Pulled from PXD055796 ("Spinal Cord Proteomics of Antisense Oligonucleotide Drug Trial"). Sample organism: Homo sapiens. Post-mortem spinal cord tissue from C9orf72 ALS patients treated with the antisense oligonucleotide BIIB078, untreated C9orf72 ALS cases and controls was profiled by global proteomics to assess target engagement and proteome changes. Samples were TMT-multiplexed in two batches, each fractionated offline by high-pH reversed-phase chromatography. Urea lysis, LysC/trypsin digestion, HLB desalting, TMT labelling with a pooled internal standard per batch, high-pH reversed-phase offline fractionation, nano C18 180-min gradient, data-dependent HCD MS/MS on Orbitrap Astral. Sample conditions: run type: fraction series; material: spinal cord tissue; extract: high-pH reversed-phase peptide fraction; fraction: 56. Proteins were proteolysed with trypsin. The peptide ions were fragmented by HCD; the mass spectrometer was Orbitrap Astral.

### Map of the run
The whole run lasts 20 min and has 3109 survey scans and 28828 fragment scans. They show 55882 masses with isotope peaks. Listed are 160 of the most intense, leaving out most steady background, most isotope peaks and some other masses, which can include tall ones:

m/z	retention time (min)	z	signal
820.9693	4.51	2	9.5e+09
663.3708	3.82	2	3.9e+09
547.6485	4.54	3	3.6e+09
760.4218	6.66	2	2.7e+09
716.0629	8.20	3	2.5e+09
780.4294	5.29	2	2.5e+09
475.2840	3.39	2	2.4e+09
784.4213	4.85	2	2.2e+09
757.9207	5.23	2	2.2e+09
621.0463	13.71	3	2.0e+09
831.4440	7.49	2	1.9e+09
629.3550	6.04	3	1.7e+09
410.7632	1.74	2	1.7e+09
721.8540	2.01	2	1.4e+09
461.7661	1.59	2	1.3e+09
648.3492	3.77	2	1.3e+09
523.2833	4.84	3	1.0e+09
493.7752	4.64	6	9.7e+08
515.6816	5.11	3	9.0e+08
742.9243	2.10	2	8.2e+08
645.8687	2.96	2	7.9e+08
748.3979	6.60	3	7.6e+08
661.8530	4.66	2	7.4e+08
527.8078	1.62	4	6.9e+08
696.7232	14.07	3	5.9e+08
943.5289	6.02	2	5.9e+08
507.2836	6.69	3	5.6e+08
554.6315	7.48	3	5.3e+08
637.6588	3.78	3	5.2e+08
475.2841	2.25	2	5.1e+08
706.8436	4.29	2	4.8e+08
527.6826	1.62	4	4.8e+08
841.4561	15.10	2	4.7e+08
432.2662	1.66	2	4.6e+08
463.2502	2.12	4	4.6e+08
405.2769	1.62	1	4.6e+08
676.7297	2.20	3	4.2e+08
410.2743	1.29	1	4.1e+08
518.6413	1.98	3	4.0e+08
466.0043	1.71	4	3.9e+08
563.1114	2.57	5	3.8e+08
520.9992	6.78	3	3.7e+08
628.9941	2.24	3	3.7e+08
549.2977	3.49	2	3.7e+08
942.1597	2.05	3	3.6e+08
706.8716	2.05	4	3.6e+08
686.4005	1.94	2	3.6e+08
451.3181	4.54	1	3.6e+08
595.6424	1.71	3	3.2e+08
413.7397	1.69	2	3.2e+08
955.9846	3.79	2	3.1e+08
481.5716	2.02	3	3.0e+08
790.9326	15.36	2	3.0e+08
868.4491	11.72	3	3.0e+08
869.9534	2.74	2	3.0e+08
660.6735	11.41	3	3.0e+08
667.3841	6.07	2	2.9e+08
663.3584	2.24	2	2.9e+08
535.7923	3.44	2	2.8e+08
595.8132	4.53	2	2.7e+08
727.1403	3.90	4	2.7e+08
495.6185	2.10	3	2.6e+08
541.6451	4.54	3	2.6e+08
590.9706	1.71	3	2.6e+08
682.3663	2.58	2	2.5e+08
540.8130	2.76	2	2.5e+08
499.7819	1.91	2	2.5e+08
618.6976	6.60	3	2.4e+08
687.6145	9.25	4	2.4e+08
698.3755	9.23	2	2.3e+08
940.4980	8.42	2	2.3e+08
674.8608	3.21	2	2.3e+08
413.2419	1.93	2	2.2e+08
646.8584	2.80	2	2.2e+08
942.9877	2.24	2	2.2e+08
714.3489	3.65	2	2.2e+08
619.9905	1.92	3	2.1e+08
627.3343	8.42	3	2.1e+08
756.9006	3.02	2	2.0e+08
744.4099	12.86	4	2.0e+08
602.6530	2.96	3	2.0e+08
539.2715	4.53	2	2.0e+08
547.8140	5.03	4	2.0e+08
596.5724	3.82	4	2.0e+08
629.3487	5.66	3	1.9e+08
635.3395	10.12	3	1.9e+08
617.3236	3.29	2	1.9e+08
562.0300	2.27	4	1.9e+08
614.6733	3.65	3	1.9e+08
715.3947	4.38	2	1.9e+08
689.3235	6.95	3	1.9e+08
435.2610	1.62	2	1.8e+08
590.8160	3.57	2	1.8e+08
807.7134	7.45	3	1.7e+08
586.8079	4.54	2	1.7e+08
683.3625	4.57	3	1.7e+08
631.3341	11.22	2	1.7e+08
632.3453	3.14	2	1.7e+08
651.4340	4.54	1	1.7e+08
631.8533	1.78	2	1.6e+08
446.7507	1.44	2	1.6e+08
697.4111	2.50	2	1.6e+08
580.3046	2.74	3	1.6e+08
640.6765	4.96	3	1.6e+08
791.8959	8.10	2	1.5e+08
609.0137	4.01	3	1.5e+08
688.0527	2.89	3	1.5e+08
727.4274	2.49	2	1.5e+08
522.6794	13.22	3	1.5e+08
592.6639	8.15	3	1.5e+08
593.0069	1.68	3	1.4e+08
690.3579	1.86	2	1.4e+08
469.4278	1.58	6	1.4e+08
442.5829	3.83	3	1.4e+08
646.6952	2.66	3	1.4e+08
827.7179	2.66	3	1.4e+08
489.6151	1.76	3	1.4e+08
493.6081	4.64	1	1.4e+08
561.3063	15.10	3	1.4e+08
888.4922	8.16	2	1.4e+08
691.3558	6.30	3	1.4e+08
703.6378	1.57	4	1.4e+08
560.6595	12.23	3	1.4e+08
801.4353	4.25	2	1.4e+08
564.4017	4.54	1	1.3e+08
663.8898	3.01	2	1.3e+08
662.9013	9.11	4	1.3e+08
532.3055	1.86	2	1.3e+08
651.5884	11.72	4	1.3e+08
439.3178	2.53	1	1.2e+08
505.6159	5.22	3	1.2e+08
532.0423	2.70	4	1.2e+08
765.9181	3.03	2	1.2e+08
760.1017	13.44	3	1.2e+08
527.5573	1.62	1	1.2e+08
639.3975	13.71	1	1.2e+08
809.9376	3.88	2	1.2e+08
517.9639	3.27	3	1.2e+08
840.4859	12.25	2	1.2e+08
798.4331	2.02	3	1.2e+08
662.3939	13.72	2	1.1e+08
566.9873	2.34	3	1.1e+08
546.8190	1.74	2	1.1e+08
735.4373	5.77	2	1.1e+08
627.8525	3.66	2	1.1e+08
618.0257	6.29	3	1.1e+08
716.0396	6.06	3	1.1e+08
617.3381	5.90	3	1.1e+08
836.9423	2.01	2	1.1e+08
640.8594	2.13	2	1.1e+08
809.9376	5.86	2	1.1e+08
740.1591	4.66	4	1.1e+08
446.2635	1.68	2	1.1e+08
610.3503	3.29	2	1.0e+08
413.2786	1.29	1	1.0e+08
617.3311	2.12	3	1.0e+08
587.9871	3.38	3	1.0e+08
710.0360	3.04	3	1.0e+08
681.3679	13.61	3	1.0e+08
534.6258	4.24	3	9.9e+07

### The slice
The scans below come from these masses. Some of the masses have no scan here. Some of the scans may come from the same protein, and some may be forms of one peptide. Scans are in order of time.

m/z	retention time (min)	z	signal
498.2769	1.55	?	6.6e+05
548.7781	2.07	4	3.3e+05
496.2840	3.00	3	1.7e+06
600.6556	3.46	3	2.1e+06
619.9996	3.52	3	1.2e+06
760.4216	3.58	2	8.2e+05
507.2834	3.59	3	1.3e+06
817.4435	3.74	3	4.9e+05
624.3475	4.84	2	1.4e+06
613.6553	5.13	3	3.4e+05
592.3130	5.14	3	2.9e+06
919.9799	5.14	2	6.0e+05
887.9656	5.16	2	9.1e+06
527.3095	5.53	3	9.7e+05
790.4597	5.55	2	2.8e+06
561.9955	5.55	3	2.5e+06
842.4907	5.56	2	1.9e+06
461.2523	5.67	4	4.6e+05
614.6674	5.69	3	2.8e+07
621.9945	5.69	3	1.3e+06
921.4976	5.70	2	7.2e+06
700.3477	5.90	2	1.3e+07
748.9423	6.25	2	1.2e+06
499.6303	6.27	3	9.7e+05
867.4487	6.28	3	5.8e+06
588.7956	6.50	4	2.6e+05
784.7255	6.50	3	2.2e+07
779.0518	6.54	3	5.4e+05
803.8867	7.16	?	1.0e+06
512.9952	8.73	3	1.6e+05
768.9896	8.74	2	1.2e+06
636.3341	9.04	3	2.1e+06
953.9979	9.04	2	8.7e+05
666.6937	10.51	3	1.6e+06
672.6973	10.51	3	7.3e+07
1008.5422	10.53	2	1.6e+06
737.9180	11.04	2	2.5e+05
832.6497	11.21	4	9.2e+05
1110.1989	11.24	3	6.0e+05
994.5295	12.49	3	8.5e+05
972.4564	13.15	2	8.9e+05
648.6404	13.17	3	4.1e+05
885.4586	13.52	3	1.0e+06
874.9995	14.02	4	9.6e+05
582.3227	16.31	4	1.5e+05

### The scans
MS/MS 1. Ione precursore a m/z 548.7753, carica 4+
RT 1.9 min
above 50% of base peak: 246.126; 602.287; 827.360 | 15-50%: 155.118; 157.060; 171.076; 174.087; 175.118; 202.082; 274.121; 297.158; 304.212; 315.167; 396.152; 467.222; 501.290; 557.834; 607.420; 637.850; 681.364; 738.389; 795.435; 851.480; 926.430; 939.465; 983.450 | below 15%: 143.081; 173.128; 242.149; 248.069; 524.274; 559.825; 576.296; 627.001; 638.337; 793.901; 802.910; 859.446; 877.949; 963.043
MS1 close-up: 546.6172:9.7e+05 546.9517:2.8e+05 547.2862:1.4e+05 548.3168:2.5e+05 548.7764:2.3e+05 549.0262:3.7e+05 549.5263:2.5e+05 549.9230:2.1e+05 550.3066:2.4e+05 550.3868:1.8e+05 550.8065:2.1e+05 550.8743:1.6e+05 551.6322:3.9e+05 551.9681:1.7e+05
Explained peaks: [(175.118, "y1"), (607.420, "y2"), (304.212, "y2++"), (501.290, "y6++"), (557.834, "y7++"), (637.850, "y8++"), (681.364, "y9++"), (738.389, "y10++"), (802.910, "y11++"), (859.446, "y12++"), (939.465, "y13++"), (202.082, "b2"), (315.167, "b3"), (793.901, "y11-H2O++"), (297.158, "b3-H2O"), (174.087, "a2")]
Suggested sequence: NSLC[Carbamidomethyl]IENSC[Carbamidomethyl]IAAHDK[TMTpro]R [very high]
From: Transforming growth factor-beta-induced protein ig-h3 (TGFBI, Q15582)

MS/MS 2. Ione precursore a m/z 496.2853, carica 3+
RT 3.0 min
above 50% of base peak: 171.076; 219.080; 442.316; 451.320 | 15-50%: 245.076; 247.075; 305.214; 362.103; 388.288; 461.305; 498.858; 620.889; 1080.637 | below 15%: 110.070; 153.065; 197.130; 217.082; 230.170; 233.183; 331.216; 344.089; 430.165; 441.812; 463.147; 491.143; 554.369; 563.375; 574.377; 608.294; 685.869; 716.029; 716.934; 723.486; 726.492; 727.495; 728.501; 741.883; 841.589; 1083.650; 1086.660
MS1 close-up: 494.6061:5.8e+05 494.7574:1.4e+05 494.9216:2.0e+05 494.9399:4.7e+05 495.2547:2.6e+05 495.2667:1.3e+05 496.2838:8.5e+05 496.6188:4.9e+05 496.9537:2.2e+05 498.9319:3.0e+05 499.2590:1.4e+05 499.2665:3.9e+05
Explained peaks: [(451.320, "y1"), (442.316, "y2++"), (498.858, "y3++"), (563.375, "y4++"), (620.889, "y5++"), (247.075, "b2"), (362.103, "b3"), (491.143, "b4"), (554.369, "y4-H2O++"), (344.089, "b3-H2O"), (219.080, "a2"), (463.147, "a4"), (217.082, "internal DE-CO"), (245.076, "internal DE"), (305.214, "whole tag")]
Suggested sequence: DMDELK[TMTpro]K[TMTpro] [very high]
From: Sodium/potassium-transporting ATPase subunit alpha-1 (ATP1A1, P05023)

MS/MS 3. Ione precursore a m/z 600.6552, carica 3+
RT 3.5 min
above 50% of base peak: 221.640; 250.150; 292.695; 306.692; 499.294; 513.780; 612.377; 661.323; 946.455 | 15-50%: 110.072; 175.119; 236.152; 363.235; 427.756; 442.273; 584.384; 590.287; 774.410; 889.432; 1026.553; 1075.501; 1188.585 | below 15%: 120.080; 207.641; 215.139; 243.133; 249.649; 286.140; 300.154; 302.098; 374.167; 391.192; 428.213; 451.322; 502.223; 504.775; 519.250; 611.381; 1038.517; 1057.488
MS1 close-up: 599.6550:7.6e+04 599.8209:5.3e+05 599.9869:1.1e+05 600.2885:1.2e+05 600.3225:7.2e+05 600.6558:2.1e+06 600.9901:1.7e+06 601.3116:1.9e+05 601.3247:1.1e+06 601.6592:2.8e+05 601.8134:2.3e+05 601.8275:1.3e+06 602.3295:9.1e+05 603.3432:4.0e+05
Explained peaks: [(175.119, "y1"), (391.192, "y3"), (519.250, "y4"), (590.287, "y5"), (661.323, "y6"), (774.410, "y7"), (889.432, "y8"), (946.455, "y9"), (1075.501, "y10"), (1188.585, "y11"), (442.273, "b1"), (221.640, "b1++"), (499.294, "b2"), (250.150, "b2++"), (612.377, "b3"), (306.692, "b3++"), (363.235, "b4++"), (427.756, "b5++"), (1026.553, "b7"), (513.780, "b7++"), (374.167, "y3-NH3"), (502.223, "y4-NH3"), (1057.488, "y10-H2O"), (504.775, "b7-H2O++"), (584.384, "a3"), (215.139, "internal LE-CO"), (243.133, "internal LE"), (286.140, "internal GDI"), (300.154, "internal LEG"), (302.098, "internal EGD"), (110.072, "Imm-H")]
Suggested sequence: [TMTpro]-HGLLEGDIAAQSER [very high]
From: Spectrin beta chain, non-erythrocytic 4 (SPTBN4, Q9H254)

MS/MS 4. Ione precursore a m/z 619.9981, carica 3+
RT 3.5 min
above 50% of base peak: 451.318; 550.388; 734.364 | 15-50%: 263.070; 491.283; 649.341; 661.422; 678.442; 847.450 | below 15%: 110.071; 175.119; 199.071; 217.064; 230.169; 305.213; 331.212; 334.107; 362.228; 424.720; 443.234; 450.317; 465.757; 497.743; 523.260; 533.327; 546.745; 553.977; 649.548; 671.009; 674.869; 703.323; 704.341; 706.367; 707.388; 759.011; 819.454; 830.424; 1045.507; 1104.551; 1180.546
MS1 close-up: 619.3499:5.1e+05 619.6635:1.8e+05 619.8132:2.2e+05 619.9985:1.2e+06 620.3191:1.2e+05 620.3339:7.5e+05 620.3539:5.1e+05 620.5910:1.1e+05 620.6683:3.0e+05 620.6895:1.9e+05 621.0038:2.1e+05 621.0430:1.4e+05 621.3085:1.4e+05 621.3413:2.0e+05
Explained peaks: [(451.318, "y1"), (550.388, "y2"), (678.442, "y3"), (491.283, "b2"), (734.364, "b4"), (847.450, "b5"), (1180.546, "b8"), (661.422, "y3-NH3"), (331.212, "y3-NH3++"), (830.424, "b5-NH3"), (1045.507, "b7-CH4SO"), (706.367, "a4"), (819.454, "a5"), (263.070, "internal M[Oxidation]D"), (334.107, "internal M[Oxidation]DA"), (305.213, "whole tag")]
Suggested sequence: [TMTpro]-GEENLM[Oxidation]DAQVK[TMTpro] [very high]
From: T-complex protein 1 subunit theta (CCT8, P50990)

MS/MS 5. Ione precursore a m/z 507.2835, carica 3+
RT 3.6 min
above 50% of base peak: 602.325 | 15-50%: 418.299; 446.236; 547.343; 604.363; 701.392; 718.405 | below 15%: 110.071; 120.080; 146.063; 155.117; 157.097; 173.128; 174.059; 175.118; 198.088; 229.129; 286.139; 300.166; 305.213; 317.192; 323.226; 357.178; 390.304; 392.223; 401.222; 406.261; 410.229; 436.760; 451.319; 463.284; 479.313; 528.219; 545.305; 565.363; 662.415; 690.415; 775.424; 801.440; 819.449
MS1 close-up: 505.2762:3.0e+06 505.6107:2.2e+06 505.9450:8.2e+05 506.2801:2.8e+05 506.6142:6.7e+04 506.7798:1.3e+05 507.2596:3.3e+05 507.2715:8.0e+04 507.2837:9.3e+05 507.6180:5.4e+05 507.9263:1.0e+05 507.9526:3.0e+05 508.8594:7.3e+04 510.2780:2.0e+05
Explained peaks: [(175.118, "y1"), (317.192, "y3"), (446.236, "y4"), (545.305, "y5"), (602.325, "y6"), (701.392, "y7"), (418.299, "b1"), (547.343, "b2"), (604.363, "b3"), (718.405, "b4"), (819.449, "b5"), (229.129, "y2-NH3"), (300.166, "y3-NH3"), (801.440, "b5-H2O"), (390.304, "a1"), (690.415, "a4"), (157.097, "internal VG"), (286.139, "internal GVE"), (357.178, "internal GVEA"), (305.213, "whole tag")]
Suggested sequence: [TMTpro]-LEGNTVGVEAAR [very high]
From: Ran GTPase-activating protein 1 (RANGAP1, P46060)

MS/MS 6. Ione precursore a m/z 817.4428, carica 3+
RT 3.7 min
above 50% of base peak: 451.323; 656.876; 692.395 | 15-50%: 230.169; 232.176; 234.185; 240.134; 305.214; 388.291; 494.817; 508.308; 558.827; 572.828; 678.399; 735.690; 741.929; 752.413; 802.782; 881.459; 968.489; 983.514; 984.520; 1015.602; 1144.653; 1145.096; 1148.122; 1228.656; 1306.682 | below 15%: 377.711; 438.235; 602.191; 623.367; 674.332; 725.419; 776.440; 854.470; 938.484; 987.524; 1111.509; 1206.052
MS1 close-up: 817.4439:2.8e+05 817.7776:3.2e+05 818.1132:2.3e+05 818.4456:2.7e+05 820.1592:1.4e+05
Explained peaks: [(451.323, "y1"), (623.367, "y3"), (752.413, "y4"), (881.459, "y5"), (968.489, "y6"), (1306.682, "y10"), (1015.602, "b3"), (508.308, "b3++"), (1144.653, "b4"), (572.828, "b4++"), (656.876, "b6++"), (692.395, "b7++"), (741.929, "b8++"), (776.440, "b9-H2O++"), (240.134, "internal PAA"), (725.419, "internal K[TMTpro]YE"), (305.214, "whole tag")]
Suggested sequence: [TMTpro]-DK[TMTpro]YEPAAVSEQ[Deamidated]GDK[TMTpro] [very high]
From: Sodium/potassium-transporting ATPase subunit alpha-1 (ATP1A1, P05023)

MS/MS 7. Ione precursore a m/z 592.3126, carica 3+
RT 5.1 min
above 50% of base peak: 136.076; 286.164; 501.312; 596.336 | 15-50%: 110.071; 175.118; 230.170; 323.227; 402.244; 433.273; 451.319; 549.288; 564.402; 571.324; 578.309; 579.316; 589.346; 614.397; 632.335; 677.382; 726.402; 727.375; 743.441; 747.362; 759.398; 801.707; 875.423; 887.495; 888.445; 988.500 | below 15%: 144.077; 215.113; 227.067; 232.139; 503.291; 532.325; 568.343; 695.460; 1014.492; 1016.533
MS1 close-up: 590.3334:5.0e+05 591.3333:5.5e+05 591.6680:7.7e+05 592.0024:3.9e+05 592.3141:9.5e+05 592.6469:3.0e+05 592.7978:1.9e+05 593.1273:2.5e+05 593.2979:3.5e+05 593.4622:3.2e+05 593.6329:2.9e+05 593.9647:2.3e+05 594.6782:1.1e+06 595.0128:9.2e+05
Explained peaks: [(175.118, "y1"), (232.139, "y2"), (402.244, "y4"), (501.312, "y5"), (614.397, "y6"), (743.441, "y7"), (887.495, "y9"), (1016.533, "y10"), (433.273, "b1"), (596.336, "b2"), (759.398, "b3"), (888.445, "b4"), (215.113, "y2-NH3"), (1014.492, "b6-H2O"), (568.343, "a2"), (136.076, "Imm-Y")]
Suggested sequence: [TMTpro]-QYYEGSEIVVAGR [very high]
From: Inter-alpha-trypsin inhibitor heavy chain H1 (ITIH1, P19827)

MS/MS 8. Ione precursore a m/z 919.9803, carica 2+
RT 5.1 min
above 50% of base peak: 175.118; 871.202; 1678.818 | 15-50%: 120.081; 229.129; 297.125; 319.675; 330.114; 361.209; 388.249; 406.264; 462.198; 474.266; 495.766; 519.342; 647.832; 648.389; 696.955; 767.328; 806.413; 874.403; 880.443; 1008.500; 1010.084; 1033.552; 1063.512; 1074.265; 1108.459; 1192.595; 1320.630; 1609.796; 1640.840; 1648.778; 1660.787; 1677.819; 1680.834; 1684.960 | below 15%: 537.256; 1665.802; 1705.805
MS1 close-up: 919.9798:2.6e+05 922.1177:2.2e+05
Explained peaks: [(175.118, "y1"), (474.266, "y4"), (806.413, "y7"), (1063.512, "y9"), (1320.630, "y11"), (406.264, "b1"), (519.342, "b2"), (648.389, "b3"), (1033.552, "b6"), (229.129, "y2-NH3"), (462.198, "internal ENFA"), (120.081, "Imm-F")]
Suggested sequence: [TMTpro]-TLEQQENFAEVAR [very high]
From: Ankyrin-2 (ANK2, Q01484)

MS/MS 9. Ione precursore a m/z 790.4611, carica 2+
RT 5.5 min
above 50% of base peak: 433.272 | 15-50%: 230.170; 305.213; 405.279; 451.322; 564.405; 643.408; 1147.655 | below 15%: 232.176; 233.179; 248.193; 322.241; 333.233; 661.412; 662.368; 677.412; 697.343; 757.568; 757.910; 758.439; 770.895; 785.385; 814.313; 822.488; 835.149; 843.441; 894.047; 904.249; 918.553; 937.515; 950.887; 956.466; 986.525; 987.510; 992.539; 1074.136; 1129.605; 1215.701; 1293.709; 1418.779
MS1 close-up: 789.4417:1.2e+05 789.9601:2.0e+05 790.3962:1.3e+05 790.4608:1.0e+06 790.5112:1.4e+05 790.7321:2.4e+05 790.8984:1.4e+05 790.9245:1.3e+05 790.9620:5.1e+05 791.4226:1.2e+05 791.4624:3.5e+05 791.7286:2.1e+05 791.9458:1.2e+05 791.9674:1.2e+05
Explained peaks: [(451.322, "y1"), (564.405, "y2"), (822.488, "y4"), (937.515, "y5"), (1147.655, "y7"), (433.272, "b1"), (643.408, "b3"), (758.439, "b4"), (1129.605, "b7"), (405.279, "a1"), (697.343, "internal PLDEEL"), (305.213, "whole tag")]
Suggested sequence: [TMTpro]-QPLDEELK[TMTpro] [very high]
From: Sodium/potassium-transporting ATPase subunit alpha-1 (ATP1A1, P05023)

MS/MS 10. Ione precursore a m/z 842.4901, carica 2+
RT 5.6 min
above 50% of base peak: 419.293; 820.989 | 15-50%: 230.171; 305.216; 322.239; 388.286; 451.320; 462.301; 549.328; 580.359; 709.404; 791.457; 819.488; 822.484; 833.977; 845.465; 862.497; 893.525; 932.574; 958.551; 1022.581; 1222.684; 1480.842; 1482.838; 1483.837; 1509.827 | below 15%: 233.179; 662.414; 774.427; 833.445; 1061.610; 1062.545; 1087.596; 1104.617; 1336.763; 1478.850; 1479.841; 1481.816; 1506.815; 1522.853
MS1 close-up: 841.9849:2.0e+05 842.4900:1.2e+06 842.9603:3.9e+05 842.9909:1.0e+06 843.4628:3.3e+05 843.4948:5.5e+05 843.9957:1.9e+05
Explained peaks: [(451.320, "y1"), (580.359, "y2"), (709.404, "y3"), (822.484, "y4"), (893.525, "y5"), (1022.581, "y6"), (1222.684, "y8"), (462.301, "b1"), (549.328, "b2"), (662.414, "b3"), (791.457, "b4"), (862.497, "b5"), (1104.617, "b7"), (774.427, "b4-NH3"), (845.465, "b5-NH3"), (958.551, "b6-NH3"), (1087.596, "b7-NH3"), (833.977, "parent-NH3++"), (305.216, "whole tag")]
Suggested sequence: [TMTpro]-R[Deamidated]SLEAIEEK[TMTpro] [high]
From: Inactive phospholipase C-like protein 1 (PLCL1, Q15111)

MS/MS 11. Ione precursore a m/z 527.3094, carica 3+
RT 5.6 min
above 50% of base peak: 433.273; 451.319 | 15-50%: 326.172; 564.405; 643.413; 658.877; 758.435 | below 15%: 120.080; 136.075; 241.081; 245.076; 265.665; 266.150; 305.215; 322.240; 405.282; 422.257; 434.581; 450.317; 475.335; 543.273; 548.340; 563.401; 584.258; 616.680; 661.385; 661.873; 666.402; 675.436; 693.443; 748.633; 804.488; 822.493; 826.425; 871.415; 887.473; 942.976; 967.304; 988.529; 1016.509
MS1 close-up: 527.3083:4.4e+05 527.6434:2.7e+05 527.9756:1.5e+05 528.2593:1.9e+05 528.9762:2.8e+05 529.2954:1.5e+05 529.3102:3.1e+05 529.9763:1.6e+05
The same neutral mass as scan 9, at another charge and at about the same time. Recurring here: scan 9's b1, b3, b4, y1, y2 and y4.
Explained peaks: [(451.319, "y1"), (564.405, "y2"), (693.443, "y3"), (822.493, "y4"), (433.273, "b1"), (643.413, "b3"), (758.435, "b4"), (887.473, "b5"), (1016.509, "b6"), (675.436, "y3-H2O"), (804.488, "y4-H2O"), (405.282, "a1"), (988.529, "a6"), (245.076, "internal DE"), (326.172, "internal PLD"), (584.258, "internal PLDEE"), (305.215, "whole tag")]
Suggested sequence: [TMTpro]-QPLDEELK[TMTpro] [very high]
From: Sodium/potassium-transporting ATPase subunit alpha-1 (ATP1A1, P05023)

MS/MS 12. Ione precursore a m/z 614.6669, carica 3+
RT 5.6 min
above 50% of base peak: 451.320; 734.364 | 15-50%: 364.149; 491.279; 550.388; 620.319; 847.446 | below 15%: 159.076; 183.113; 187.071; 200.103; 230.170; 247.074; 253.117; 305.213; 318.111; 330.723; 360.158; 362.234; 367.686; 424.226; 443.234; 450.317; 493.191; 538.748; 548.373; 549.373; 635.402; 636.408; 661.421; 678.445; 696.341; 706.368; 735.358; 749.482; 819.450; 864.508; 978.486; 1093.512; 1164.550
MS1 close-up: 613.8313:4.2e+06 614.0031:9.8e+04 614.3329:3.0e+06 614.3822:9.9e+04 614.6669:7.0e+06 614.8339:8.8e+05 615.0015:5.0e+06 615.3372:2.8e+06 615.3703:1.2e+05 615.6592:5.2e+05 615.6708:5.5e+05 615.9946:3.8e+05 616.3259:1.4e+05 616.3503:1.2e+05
Against scan 4, the neutral mass is about 15.99 Da lighter. Recurring here: that scan's b2, b4, b5, y1, y2 and y3. Moved by the same mass: that scan's b8 to 1164.550.
Explained peaks: [(451.320, "y1"), (550.388, "y2"), (678.445, "y3"), (749.482, "y4"), (864.508, "y5"), (362.234, "b1"), (491.279, "b2"), (620.319, "b3"), (734.364, "b4"), (847.446, "b5"), (978.486, "b6"), (1093.512, "b7"), (1164.550, "b8"), (661.421, "y3-NH3"), (706.368, "a4"), (819.450, "a5"), (159.076, "internal DA-CO"), (187.071, "internal DA"), (200.103, "internal AQ"), (247.074, "internal MD"), (318.111, "internal MDA"), (360.158, "internal LMD"), (305.213, "whole tag")]
Suggested sequence: [TMTpro]-GEENLMDAQVK[TMTpro] [very high]
From: T-complex protein 1 subunit theta (CCT8, P50990)

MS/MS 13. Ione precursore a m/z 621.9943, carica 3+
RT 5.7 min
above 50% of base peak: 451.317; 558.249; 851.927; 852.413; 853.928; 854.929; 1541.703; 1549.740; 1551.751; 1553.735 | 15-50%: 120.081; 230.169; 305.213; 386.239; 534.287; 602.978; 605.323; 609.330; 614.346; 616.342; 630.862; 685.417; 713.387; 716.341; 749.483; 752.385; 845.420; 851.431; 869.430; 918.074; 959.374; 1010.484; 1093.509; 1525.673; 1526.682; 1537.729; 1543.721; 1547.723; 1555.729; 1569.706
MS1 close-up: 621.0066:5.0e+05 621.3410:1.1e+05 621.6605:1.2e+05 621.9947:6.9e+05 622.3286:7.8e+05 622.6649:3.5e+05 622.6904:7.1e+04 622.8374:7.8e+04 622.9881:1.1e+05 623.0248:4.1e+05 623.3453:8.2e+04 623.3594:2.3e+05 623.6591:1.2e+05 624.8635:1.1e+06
Explained peaks: [(451.317, "y1"), (749.483, "y4"), (716.341, "b4-H2O"), (305.213, "whole tag")]
Suggested sequence: [TMTpro]-GEENLMDAQVK[TMTpro] and a sodium ion in place of a proton (+21.982 Da), position not fixed by the fragments [very low]
From: T-complex protein 1 subunit theta (CCT8, P50990), if the peptide is right

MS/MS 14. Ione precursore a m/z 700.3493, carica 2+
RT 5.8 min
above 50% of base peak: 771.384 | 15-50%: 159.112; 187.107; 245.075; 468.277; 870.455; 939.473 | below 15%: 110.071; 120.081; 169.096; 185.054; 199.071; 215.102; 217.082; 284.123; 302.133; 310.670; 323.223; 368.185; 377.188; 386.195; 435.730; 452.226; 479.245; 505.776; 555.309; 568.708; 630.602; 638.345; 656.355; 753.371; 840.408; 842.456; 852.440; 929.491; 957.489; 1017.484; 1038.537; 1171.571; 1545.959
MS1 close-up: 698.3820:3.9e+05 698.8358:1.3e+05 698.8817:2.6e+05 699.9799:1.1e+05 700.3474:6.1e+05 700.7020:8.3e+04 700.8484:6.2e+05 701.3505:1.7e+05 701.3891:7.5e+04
Explained peaks: no ion series assigned
Suggested sequence: unassigned

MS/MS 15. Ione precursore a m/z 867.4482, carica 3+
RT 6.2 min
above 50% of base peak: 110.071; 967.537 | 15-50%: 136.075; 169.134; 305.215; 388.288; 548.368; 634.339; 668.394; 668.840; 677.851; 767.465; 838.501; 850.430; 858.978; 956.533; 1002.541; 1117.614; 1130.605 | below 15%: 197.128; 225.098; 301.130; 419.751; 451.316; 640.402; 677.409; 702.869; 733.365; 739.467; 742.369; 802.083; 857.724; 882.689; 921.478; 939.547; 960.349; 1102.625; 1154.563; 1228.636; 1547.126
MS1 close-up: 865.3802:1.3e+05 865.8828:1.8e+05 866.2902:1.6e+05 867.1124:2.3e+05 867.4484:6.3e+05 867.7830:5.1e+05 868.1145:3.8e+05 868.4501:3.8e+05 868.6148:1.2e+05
Explained peaks: [(548.368, "y2"), (677.409, "y3"), (921.478, "y5"), (1117.614, "y7"), (668.394, "b3"), (767.465, "b4"), (838.501, "b5"), (967.537, "b6"), (1130.605, "b7"), (634.339, "b8++"), (677.851, "b9++"), (742.369, "b10++"), (1002.541, "y6-H2O"), (1228.636, "y8-H2O"), (668.840, "b9-H2O++"), (733.365, "b10-H2O++"), (640.402, "a3"), (739.467, "a4"), (939.547, "a6"), (169.134, "internal PV-CO"), (197.128, "internal PV"), (225.098, "internal HS"), (301.130, "internal YH"), (110.071, "Imm-H"), (136.075, "Imm-Y"), (305.215, "whole tag")]
Suggested sequence: [TMTpro]-SLYVAEYHSEPVEDEK[TMTpro]P [very high]
From: Probable ATP-dependent RNA helicase DDX6 (DDX6, P26196)

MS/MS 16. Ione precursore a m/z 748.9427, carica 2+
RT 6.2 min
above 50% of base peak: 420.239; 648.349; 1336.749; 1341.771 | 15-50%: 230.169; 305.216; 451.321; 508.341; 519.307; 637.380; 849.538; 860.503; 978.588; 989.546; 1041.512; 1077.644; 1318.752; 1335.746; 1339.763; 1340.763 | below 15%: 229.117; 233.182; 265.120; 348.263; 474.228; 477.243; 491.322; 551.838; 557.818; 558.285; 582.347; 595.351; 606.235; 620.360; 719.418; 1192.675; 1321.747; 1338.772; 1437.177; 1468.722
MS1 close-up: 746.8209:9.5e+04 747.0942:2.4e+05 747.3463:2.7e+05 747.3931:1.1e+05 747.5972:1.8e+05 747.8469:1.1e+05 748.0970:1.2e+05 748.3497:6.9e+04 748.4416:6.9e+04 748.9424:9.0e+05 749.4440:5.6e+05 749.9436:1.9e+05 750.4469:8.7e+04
Explained peaks: [(451.321, "y1"), (508.341, "y2"), (637.380, "y3"), (849.538, "y5"), (978.588, "y6"), (1077.644, "y7"), (420.239, "b1"), (519.307, "b2"), (648.349, "b3"), (860.503, "b5"), (989.546, "b6"), (491.322, "a2"), (620.360, "a3"), (229.117, "internal VE"), (305.216, "whole tag")]
Suggested sequence: [TMTpro]-DVEVLEGK[TMTpro] [very high]
From: Ankyrin-2 (ANK2, Q01484)

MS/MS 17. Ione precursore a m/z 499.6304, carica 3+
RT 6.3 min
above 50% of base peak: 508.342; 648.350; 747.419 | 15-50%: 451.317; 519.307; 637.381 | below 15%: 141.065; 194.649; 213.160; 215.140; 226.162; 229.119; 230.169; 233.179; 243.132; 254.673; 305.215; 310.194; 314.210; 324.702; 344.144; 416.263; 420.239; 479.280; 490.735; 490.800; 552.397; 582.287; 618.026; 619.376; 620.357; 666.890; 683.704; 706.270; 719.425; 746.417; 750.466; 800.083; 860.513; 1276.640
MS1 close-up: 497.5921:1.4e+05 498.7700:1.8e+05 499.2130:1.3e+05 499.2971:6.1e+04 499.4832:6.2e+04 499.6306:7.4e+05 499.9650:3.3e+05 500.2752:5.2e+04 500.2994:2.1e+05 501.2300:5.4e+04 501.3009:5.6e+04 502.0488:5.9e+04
Same neutral mass as scan 16, in a different charge state and at about the same time. Recurring here: scan 16's b1, b2, b3, y1, y2 and y3.
Explained peaks: [(451.317, "y1"), (226.162, "y1++"), (508.342, "y2"), (254.673, "y2++"), (637.381, "y3"), (750.466, "y4"), (420.239, "b1"), (519.307, "b2"), (648.350, "b3"), (747.419, "b4"), (619.376, "y3-H2O"), (416.263, "y5-H2O++"), (620.357, "a3"), (719.425, "a4"), (213.160, "internal VL"), (215.140, "internal LE-CO"), (229.119, "internal VE"), (243.132, "internal LE"), (305.215, "whole tag")]
Suggested sequence: [TMTpro]-DVEVLEGK[TMTpro] [very high]
From: Ankyrin-2 (ANK2, Q01484)

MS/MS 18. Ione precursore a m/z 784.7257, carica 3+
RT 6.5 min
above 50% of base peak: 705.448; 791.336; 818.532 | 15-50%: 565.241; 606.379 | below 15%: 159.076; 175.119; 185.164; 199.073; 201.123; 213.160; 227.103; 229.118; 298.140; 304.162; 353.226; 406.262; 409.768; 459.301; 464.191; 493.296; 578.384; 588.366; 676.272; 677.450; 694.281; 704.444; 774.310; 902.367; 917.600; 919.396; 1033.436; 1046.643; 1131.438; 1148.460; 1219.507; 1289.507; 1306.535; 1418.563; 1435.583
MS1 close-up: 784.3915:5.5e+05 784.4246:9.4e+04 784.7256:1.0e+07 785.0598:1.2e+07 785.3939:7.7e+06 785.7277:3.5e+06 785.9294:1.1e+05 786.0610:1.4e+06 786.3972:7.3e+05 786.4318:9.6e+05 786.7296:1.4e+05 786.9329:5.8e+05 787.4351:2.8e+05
Explained peaks: [(175.119, "y1"), (304.162, "y2"), (464.191, "y3"), (565.241, "y4"), (694.281, "y5"), (791.336, "y6"), (919.396, "y7"), (1033.436, "y8"), (1148.460, "y9"), (1219.507, "y10"), (1306.535, "y11"), (1435.583, "y12"), (406.262, "b1"), (493.296, "b2"), (606.379, "b3"), (705.448, "b4"), (818.532, "b5"), (917.600, "b6"), (1046.643, "b7"), (676.272, "y5-H2O"), (774.310, "y6-NH3"), (902.367, "y7-NH3"), (1131.438, "y9-NH3"), (1289.507, "y11-NH3"), (1418.563, "y12-NH3"), (588.366, "b3-H2O"), (578.384, "a3"), (677.450, "a4"), (159.076, "internal SA"), (185.164, "internal LV-CO"), (201.123, "internal SL"), (213.160, "internal LV"), (227.103, "internal PE"), (229.118, "internal VE")]
Suggested sequence: [TMTpro]-TSLVIVESADNQPETC[Carbamidomethyl]ER [very high]
From: Ankyrin-2 (ANK2, Q01484)

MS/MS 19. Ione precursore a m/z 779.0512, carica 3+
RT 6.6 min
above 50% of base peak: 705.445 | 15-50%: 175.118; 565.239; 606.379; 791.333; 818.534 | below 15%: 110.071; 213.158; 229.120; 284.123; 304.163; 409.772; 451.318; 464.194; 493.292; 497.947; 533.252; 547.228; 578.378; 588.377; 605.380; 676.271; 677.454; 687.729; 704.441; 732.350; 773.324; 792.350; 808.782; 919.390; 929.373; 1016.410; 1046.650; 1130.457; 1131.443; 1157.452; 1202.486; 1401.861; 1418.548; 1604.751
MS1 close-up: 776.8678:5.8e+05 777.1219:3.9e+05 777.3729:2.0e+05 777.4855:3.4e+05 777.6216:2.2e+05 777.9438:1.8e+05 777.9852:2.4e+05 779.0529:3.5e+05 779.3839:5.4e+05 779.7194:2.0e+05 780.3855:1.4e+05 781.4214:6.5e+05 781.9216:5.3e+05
Against scan 18, this peptide measures about 17.02 Da lighter. Shared peaks include that scan's b5, b7, y1, y2, y3, y4, y6 and y7. Moved by the same mass: scan 18's y8 to 1016.410, y9 to 1131.443, y10 to 1202.486, y12 to 1418.548.
Explained peaks: [(175.118, "y1"), (304.163, "y2"), (464.194, "y3"), (565.239, "y4"), (791.333, "y6"), (919.390, "y7"), (1016.410, "y8"), (1131.443, "y9"), (1202.486, "y10"), (1418.548, "y12"), (493.292, "b2"), (606.379, "b3"), (705.445, "b4"), (818.534, "b5"), (1046.650, "b7"), (547.228, "y4-H2O"), (676.271, "y5-H2O"), (773.324, "y6-H2O"), (588.377, "b3-H2O"), (578.378, "a3"), (677.454, "a4"), (213.158, "internal LV"), (229.120, "internal VE")]
Suggested sequence: [TMTpro]-TSLVIVESADN[Ammonia-loss]QPETC[Carbamidomethyl]ER [moderate]
From: Ankyrin-2 (ANK2, Q01484), if the peptide is right

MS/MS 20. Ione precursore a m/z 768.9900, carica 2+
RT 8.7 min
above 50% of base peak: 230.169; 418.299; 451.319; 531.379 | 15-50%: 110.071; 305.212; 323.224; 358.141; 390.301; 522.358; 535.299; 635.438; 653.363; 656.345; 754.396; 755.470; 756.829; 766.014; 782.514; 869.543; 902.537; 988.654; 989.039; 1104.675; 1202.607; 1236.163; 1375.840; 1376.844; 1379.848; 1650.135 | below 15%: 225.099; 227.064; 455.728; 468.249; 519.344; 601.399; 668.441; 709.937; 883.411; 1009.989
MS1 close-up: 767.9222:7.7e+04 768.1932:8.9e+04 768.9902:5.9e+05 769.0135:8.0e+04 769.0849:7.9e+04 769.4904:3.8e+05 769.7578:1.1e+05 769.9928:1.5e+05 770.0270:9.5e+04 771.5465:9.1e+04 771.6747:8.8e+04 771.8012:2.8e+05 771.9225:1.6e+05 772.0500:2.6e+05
Explained peaks: [(451.319, "y1"), (522.358, "y2"), (635.438, "y3"), (782.514, "y4"), (869.543, "y5"), (418.299, "b1"), (531.379, "b2"), (668.441, "b3"), (755.470, "b4"), (902.537, "b5"), (390.301, "a1"), (225.099, "internal HS"), (110.071, "Imm-H"), (305.212, "whole tag")]
Suggested sequence: [TMTpro]-LLHSFLAK[TMTpro] [very high]
From: Acyl-coenzyme A thioesterase 9, mitochondrial (ACOT9, Q9Y305)

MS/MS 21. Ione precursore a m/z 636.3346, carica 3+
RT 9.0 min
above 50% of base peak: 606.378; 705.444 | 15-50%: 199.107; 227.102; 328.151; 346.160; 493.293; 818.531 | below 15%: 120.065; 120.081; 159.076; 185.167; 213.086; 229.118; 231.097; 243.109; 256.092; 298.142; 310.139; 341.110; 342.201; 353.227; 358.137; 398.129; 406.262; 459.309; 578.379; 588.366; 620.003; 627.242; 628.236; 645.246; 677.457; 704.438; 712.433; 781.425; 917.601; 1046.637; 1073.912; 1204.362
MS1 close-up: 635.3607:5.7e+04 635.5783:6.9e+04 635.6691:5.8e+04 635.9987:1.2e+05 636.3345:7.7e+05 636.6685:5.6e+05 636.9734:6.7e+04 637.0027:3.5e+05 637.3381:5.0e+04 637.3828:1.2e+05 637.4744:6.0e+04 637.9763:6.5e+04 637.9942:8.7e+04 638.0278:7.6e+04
Relative to scan 18, the neutral mass is about 445.17 Da lighter. Shared peaks include that scan's b1, b2, b3, b4, b5, b6 and b7. Shifted by that mass: that scan's y4 to 120.065 (y1 here), y6 to 346.160 (y3 here).
Explained peaks: [(120.065, "y1"), (346.160, "y3"), (406.262, "b1"), (493.293, "b2"), (606.378, "b3"), (705.444, "b4"), (818.531, "b5"), (917.601, "b6"), (1046.637, "b7"), (231.097, "y2-H2O"), (328.151, "y3-H2O"), (588.366, "b3-H2O"), (578.379, "a3"), (159.076, "internal SA"), (199.107, "internal PE-CO"), (227.102, "internal PE"), (229.118, "internal VE"), (243.109, "internal NQ"), (342.201, "internal IVE"), (358.137, "internal DNQ")]
Suggested sequence: [TMTpro]-TSLVIVESADNQPET [very high]
From: Ankyrin-2 (ANK2, Q01484)

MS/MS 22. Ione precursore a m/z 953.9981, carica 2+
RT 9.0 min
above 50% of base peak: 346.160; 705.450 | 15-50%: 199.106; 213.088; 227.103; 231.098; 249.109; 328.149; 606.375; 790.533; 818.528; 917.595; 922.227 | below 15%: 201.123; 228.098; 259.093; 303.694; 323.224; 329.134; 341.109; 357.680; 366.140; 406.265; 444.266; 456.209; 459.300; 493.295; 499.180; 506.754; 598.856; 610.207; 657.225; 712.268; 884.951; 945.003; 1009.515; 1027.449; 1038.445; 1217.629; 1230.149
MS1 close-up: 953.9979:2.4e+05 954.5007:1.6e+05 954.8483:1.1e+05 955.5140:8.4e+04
Same neutral mass as scan 21, at another charge and at about the same time. Shared peaks include scan 21's b1, b2, b3, b4, b5, b6 and y3.
Explained peaks: [(249.109, "y2"), (346.160, "y3"), (406.265, "b1"), (493.295, "b2"), (606.375, "b3"), (705.450, "b4"), (818.528, "b5"), (917.595, "b6"), (231.098, "y2-H2O"), (328.149, "y3-H2O"), (456.209, "y4-H2O"), (790.533, "a5"), (945.003, "parent-H2O++"), (199.106, "internal PE-CO"), (201.123, "internal SL"), (227.103, "internal PE")]
Suggested sequence: [TMTpro]-TSLVIVESADNQPET [very high]
From: Ankyrin-2 (ANK2, Q01484)

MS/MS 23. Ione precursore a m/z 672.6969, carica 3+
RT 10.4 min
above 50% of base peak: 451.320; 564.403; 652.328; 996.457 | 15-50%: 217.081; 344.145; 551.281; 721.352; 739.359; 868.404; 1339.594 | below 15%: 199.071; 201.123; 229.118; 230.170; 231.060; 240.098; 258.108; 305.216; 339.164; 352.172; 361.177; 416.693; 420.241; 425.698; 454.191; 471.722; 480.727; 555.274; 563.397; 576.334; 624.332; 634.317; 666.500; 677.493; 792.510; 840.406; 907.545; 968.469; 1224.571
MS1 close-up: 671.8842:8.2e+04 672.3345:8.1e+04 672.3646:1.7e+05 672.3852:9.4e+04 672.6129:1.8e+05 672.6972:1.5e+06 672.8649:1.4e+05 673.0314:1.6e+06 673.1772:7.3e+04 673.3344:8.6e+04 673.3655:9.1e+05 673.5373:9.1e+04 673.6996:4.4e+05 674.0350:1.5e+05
Explained peaks: [(451.320, "y1"), (564.403, "y2"), (677.493, "y3"), (792.510, "y4"), (907.545, "y5"), (420.241, "b1"), (551.281, "b2"), (652.328, "b3"), (739.359, "b4"), (868.404, "b5"), (996.457, "b6"), (1224.571, "b8"), (1339.594, "b9"), (634.317, "b3-H2O"), (721.352, "b4-H2O"), (624.332, "a3"), (840.406, "a5"), (968.469, "a6"), (199.071, "internal SE-H2O"), (201.123, "internal LD-CO"), (217.081, "internal SE"), (229.118, "internal LD"), (231.060, "internal DD"), (240.098, "internal EQ-H2O"), (258.108, "internal EQ"), (344.145, "internal LDD"), (305.216, "whole tag")]
Suggested sequence: [TMTpro]-DMTSEQLDDILK[TMTpro] [very high]
From: Sodium/potassium-transporting ATPase subunit alpha-1 (ATP1A1, P05023)

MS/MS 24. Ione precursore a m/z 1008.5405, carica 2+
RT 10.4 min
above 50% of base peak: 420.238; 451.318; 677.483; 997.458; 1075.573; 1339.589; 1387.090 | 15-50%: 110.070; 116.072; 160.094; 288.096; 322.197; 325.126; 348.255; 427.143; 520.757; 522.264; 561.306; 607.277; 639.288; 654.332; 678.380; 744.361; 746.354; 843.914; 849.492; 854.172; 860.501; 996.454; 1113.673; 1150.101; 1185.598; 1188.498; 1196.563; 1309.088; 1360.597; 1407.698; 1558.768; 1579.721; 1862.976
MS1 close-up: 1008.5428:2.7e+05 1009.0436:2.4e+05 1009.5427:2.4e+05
Same neutral mass as scan 23, in a different charge state and at about the same time. Shared peaks include that scan's b1, b6, b9, y1 and y3.
Explained peaks: [(451.318, "y1"), (677.483, "y3"), (420.238, "b1"), (996.454, "b6"), (1339.589, "b9")]
Suggested sequence: [TMTpro]-DMTSEQLDDILK[TMTpro] [high]
From: Sodium/potassium-transporting ATPase subunit alpha-1 (ATP1A1, P05023)

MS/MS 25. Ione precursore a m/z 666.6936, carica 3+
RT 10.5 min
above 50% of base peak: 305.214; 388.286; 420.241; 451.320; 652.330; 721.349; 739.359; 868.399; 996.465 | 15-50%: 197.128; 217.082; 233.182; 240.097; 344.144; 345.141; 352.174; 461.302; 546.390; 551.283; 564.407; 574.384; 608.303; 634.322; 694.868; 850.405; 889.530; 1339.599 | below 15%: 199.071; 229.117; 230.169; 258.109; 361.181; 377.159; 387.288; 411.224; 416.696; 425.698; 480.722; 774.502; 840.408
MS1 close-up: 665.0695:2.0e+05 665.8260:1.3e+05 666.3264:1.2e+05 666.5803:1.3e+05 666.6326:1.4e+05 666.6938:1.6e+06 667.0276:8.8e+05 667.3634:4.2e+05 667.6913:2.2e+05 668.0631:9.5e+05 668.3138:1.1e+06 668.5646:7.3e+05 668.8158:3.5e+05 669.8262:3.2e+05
Against scan 24, this peptide measures about 18.01 Da lighter. Shared peaks include that scan's b1, b6 and y1.
Explained peaks: [(451.320, "y1"), (564.407, "y2"), (774.502, "y4"), (889.530, "y5"), (420.241, "b1"), (551.283, "b2"), (652.330, "b3"), (739.359, "b4"), (868.399, "b5"), (996.465, "b6"), (546.390, "y2-H2O"), (634.322, "b3-H2O"), (721.349, "b4-H2O"), (850.405, "b5-H2O"), (840.408, "a5"), (199.071, "internal SE-H2O"), (217.082, "internal SE"), (229.117, "internal LD"), (240.097, "internal EQ-H2O"), (258.109, "internal EQ"), (345.141, "internal SEQ"), (305.214, "whole tag")]
Suggested sequence: [TMTpro]-DMTSEQLDD[Dehydrated]ILK[TMTpro] [low]
From: Sodium/potassium-transporting ATPase subunit alpha-1 (ATP1A1, P05023), if the peptide is right

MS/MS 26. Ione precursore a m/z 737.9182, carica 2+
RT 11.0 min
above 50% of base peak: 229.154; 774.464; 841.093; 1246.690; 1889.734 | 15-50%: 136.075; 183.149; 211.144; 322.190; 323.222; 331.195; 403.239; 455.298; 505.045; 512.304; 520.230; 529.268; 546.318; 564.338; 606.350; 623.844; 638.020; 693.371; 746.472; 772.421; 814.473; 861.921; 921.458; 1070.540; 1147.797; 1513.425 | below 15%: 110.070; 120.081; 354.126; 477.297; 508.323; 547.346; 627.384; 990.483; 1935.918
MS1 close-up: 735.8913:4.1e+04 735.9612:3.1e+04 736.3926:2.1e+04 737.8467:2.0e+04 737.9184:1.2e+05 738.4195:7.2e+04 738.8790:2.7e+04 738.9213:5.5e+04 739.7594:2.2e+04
Explained peaks: [(229.154, "y2"), (477.297, "b2"), (774.464, "b5"), (1246.690, "b9"), (211.144, "y2-H2O"), (546.318, "b3-H2O"), (746.472, "a5")]
Suggested sequence: [TMTpro]-ATSPLIEETPI [moderate]
From: Ankyrin-2 (ANK2, Q01484), if the peptide is right

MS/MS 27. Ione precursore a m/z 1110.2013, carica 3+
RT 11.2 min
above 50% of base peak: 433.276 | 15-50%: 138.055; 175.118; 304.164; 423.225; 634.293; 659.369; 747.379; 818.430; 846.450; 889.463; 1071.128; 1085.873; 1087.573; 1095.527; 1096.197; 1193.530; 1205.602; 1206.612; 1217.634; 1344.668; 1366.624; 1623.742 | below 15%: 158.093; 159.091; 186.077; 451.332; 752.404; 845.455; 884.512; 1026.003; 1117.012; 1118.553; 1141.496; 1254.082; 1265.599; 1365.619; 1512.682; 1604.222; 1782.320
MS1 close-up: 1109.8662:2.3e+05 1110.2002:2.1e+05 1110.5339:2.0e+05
Explained peaks: [(175.118, "y1"), (304.164, "y2"), (634.293, "y5"), (747.379, "y6"), (818.430, "y7"), (889.463, "y8"), (1118.553, "y10"), (1205.602, "y11"), (1365.619, "y12"), (1512.682, "y13"), (433.276, "b1"), (659.369, "b3"), (845.455, "b4"), (1087.573, "b6"), (1344.668, "b8"), (158.093, "y1-NH3"), (1623.742, "y14-NH3"), (1095.527, "b15-H2O++"), (159.091, "Imm-W"), (1206.612, "y11 iso1"), (1366.624, "y12 iso1")]
Suggested sequence: [TMTpro]-QPEWLEEQQGRQFC[Carbamidomethyl]STQAALQAMER with an M+3 precursor [low]; [TMTpro]-QPEWLEEQQGRQ[Deamidated]FC[Carbamidomethyl]STQAALQAMER with an M+2 precursor [very low]; [TMTpro]-QPEWLEEQQ[Deamidated]GRQFC[Carbamidomethyl]STQAALQAMER with an M+2 precursor [very low]
Either deamidation, or the instrument picked a heavier isotope.
From: Nuclear mitotic apparatus protein 1 (NUMA1, Q14980)

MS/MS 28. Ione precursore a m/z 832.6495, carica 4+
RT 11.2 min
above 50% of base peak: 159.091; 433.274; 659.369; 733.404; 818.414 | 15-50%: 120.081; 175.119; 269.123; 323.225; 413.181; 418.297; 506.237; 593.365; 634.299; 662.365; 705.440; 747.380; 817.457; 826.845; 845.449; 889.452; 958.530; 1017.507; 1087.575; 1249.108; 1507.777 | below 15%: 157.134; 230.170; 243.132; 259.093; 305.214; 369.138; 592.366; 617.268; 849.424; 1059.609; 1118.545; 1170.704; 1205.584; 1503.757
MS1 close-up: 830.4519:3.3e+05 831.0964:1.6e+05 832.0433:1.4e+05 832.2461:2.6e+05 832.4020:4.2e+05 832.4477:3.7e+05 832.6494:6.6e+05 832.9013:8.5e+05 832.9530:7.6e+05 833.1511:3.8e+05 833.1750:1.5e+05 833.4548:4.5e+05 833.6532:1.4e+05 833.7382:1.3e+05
Explained peaks: [(175.119, "y1"), (506.237, "y4"), (634.299, "y5"), (747.380, "y6"), (818.414, "y7"), (889.452, "y8"), (1017.507, "y9"), (1118.545, "y10"), (1205.584, "y11"), (433.274, "b1"), (659.369, "b3"), (845.449, "b4"), (958.530, "b5"), (1087.575, "b6"), (617.268, "y5-NH3"), (243.132, "internal LE"), (259.093, "internal EE"), (413.181, "internal PEW"), (120.081, "Imm-F"), (159.091, "Imm-W"), (305.214, "whole tag")]
Suggested sequence: [TMTpro]-QPEWLEEQQGRQ[Deamidated]FC[Carbamidomethyl]STQAALQAMER with an M+1 precursor [very low]; [TMTpro]-QPEWLEEQQ[Deamidated]GRQFC[Carbamidomethyl]STQAALQAMER with an M+1 precursor [very low]; [TMTpro]-QPEWLEEQ[Deamidated]QGRQFC[Carbamidomethyl]STQAALQAMER with an M+1 precursor [very low]
From: Nuclear mitotic apparatus protein 1 (NUMA1, Q14980)

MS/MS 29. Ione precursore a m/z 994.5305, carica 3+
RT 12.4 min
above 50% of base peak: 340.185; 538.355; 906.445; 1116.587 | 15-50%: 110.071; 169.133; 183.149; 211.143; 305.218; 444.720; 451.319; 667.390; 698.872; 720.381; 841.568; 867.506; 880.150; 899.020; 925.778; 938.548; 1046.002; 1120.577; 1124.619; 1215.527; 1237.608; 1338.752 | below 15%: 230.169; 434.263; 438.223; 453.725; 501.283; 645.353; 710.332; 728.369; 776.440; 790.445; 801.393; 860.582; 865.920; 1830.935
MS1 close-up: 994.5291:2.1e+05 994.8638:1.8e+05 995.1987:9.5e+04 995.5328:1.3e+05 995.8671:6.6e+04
Explained peaks: [(451.319, "y1"), (538.355, "y2"), (667.390, "y3"), (867.506, "y5"), (938.548, "y6"), (1338.752, "y10"), (434.263, "b1"), (720.381, "b5"), (906.445, "b7"), (1116.587, "b9"), (645.353, "b4-H2O"), (183.149, "internal PL-CO"), (211.143, "internal PL"), (340.185, "internal PLE")]
Suggested sequence: [TMTpro]-EGATGADPLPLETSAESLALSESK[TMTpro] [high]
From: Ankyrin-2 (ANK2, Q01484)

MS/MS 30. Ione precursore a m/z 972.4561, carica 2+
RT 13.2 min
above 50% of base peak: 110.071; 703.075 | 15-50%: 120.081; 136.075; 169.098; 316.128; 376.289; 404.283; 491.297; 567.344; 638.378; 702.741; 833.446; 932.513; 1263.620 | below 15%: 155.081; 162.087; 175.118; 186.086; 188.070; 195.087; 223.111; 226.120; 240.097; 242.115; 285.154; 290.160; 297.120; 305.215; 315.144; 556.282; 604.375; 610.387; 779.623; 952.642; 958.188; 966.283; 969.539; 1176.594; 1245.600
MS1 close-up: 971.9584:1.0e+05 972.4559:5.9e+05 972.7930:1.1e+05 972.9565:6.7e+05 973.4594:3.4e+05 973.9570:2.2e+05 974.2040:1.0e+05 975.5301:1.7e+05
Explained peaks: [(491.297, "b1"), (604.375, "b2"), (833.446, "b4"), (932.513, "b5"), (1176.594, "b7"), (1263.620, "b8"), (315.144, "y2-H2O"), (316.128, "y2-NH3"), (1245.600, "b8-H2O"), (136.075, "Imm-Y"), (305.215, "whole tag")]
Suggested sequence: [TMTpro]-WINDVEDSYGQQW [very high]
From: Sodium/potassium-transporting ATPase subunit alpha-1 (ATP1A1, P05023)

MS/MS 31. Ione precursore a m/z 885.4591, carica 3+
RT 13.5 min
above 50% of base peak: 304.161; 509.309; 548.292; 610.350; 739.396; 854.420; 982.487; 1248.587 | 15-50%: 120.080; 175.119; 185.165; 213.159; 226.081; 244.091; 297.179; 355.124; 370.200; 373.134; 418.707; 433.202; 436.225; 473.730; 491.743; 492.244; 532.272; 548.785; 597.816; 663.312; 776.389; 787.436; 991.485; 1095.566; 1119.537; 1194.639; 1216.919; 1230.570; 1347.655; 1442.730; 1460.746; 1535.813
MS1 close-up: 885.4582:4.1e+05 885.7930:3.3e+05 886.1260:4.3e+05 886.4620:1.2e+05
Explained peaks: [(175.119, "y1"), (304.161, "y2"), (433.202, "y3"), (532.272, "y4"), (663.312, "y5"), (776.389, "y6"), (991.485, "y8"), (1119.537, "y9"), (1248.587, "y10"), (1347.655, "y11"), (1460.746, "y12"), (509.309, "b2"), (610.350, "b3"), (739.396, "b4"), (854.420, "b5"), (982.487, "b6"), (1095.566, "b7"), (1194.639, "b8"), (1535.813, "b11"), (1230.570, "y10-H2O"), (1442.730, "y12-H2O"), (185.165, "internal LV-CO"), (213.159, "internal LV"), (244.091, "internal DQ"), (355.124, "internal EDQ-H2O"), (373.134, "internal EDQ"), (120.080, "Imm-F")]
Suggested sequence: [TMTpro]-GFTEDQLVLVEQNTLMVEER [very high]
From: Syntaxin-16 (STX16, O14662)

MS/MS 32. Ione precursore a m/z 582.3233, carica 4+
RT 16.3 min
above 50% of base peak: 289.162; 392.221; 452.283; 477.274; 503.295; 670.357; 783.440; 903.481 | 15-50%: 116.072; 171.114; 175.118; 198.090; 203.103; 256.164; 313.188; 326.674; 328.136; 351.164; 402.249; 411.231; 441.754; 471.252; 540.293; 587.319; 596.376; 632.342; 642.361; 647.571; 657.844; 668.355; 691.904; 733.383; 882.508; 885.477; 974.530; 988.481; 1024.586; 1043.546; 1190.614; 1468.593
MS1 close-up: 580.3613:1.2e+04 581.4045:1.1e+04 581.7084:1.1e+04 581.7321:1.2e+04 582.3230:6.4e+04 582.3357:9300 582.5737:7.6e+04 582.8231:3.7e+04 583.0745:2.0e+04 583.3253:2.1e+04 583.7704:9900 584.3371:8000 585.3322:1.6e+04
Explained peaks: [(175.118, "y1"), (289.162, "y2"), (402.249, "y3"), (503.295, "y4"), (632.342, "y5"), (733.383, "y6"), (903.481, "y8"), (974.530, "y9"), (452.283, "b1"), (670.357, "b3"), (783.440, "b4"), (882.508, "b5"), (1024.586, "b7"), (885.477, "y8-H2O"), (1043.546, "y10-H2O"), (642.361, "a3"), (171.114, "internal VA"), (256.164, "internal AAI"), (313.188, "internal AIQ")]
Suggested sequence: [TMTpro]-FSMLVAAIQSAGLTETLNR [very high]
From: Transforming growth factor-beta-induced protein ig-h3 (TGFBI, Q15582)

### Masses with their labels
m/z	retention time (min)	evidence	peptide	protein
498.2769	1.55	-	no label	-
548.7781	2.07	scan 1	NSLC[Carbamidomethyl]IENSC[Carbamidomethyl]IAAHDK[TMTpro]R	TGFBI
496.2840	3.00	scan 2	DMDELK[TMTpro]K[TMTpro]	ATP1A1
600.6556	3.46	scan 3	[TMTpro]-HGLLEGDIAAQSER	SPTBN4
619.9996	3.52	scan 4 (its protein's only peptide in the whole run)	[TMTpro]-GEENLM[Oxidation]DAQVK[TMTpro]	CCT8 (rests on one peptide)
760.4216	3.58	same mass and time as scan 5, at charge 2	[TMTpro]-LEGNTVGVEAAR	RANGAP1
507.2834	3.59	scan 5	[TMTpro]-LEGNTVGVEAAR	RANGAP1
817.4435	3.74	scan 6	[TMTpro]-DK[TMTpro]YEPAAVSEQ[Deamidated]GDK[TMTpro]	ATP1A1
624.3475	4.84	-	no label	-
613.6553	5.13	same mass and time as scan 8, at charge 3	[TMTpro]-TLEQQENFAEVAR	ANK2
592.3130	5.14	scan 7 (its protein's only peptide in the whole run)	[TMTpro]-QYYEGSEIVVAGR	ITIH1 (rests on one peptide)
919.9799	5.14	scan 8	[TMTpro]-TLEQQENFAEVAR	ANK2
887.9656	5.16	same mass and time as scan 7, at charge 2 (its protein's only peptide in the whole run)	[TMTpro]-QYYEGSEIVVAGR	ITIH1 (rests on one peptide)
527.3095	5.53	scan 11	[TMTpro]-QPLDEELK[TMTpro]	ATP1A1
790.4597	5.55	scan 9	[TMTpro]-QPLDEELK[TMTpro]	ATP1A1
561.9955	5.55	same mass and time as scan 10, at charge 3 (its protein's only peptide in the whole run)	[TMTpro]-R[Deamidated]SLEAIEEK[TMTpro]	PLCL1 (rests on one peptide)
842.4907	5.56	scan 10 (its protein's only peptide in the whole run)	[TMTpro]-R[Deamidated]SLEAIEEK[TMTpro]	PLCL1 (rests on one peptide)
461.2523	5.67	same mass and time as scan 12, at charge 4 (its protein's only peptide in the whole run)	[TMTpro]-GEENLMDAQVK[TMTpro]	CCT8 (rests on one peptide)
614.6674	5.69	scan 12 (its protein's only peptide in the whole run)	[TMTpro]-GEENLMDAQVK[TMTpro]	CCT8 (rests on one peptide)
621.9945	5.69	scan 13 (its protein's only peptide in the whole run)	[TMTpro]-GEENLMDAQVK[TMTpro] + a sodium ion in place of a proton (+21.982 Da) (site open) (only a guess)	CCT8, if the peptide is right (rests on one peptide)
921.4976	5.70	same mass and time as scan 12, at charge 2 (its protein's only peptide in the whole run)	[TMTpro]-GEENLMDAQVK[TMTpro]	CCT8 (rests on one peptide)
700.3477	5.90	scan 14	no label	-
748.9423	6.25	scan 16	[TMTpro]-DVEVLEGK[TMTpro]	ANK2
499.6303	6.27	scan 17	[TMTpro]-DVEVLEGK[TMTpro]	ANK2
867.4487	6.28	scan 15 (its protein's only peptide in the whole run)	[TMTpro]-SLYVAEYHSEPVEDEK[TMTpro]P	DDX6 (rests on one peptide)
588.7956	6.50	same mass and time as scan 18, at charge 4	[TMTpro]-TSLVIVESADNQPETC[Carbamidomethyl]ER	ANK2
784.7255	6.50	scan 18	[TMTpro]-TSLVIVESADNQPETC[Carbamidomethyl]ER	ANK2
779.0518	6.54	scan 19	[TMTpro]-TSLVIVESADN[Ammonia-loss]QPETC[Carbamidomethyl]ER (uncertain)	ANK2, if the peptide is right
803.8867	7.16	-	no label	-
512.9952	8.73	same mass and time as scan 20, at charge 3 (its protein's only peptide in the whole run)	[TMTpro]-LLHSFLAK[TMTpro]	ACOT9 (rests on one peptide)
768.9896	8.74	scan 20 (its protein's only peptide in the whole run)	[TMTpro]-LLHSFLAK[TMTpro]	ACOT9 (rests on one peptide)
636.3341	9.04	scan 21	[TMTpro]-TSLVIVESADNQPET	ANK2
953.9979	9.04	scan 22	[TMTpro]-TSLVIVESADNQPET	ANK2
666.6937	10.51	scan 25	[TMTpro]-DMTSEQLDD[Dehydrated]ILK[TMTpro] (uncertain)	ATP1A1, if the peptide is right
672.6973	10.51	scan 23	[TMTpro]-DMTSEQLDDILK[TMTpro]	ATP1A1
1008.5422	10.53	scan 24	[TMTpro]-DMTSEQLDDILK[TMTpro]	ATP1A1
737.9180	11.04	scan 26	[TMTpro]-ATSPLIEETPI (uncertain)	ANK2, if the peptide is right
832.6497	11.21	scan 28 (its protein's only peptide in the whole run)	[TMTpro]-QPEWLEEQQGRQ[Deamidated]FC[Carbamidomethyl]STQAALQAMER with an M+1 precursor (uncertain)	NUMA1 (rests on one peptide)
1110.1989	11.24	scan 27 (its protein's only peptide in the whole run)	[TMTpro]-QPEWLEEQQGRQFC[Carbamidomethyl]STQAALQAMER with an M+3 precursor (uncertain)	NUMA1 (rests on one peptide)
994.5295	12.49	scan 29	[TMTpro]-EGATGADPLPLETSAESLALSESK[TMTpro]	ANK2
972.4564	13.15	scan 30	[TMTpro]-WINDVEDSYGQQW	ATP1A1
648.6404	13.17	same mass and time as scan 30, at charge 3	[TMTpro]-WINDVEDSYGQQW	ATP1A1
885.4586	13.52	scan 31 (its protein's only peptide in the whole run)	[TMTpro]-GFTEDQLVLVEQNTLMVEER	STX16 (rests on one peptide)
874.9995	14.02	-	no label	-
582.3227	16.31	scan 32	[TMTpro]-FSMLVAAIQSAGLTETLNR	TGFBI

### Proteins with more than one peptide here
- Scans 1 and 32: 2 peptides of Transforming growth factor-beta-induced protein ig-h3 (TGFBI, Q15582). These scans cover residues 470-485 and 515-533 of its 683 residues.
- Scans 2, 6, 9, 11, 23, 24 and 30: 5 peptides of Sodium/potassium-transporting ATPase subunit alpha-1 (ATP1A1, P05023). These scans cover residues 8-21, 31-37, 528-535, 672-683 and 894-906 of its 1023 residues. Scan 25 may belong here too.
- Scans 8, 16, 17, 18, 21, 22 and 29: 5 peptides of Ankyrin-2 (ANK2, Q01484). These scans cover residues 1357-1369, 1372-1379, 3149-3172 and 3844-3861 of its 3957 residues. Scans 19 and 26 may belong here too.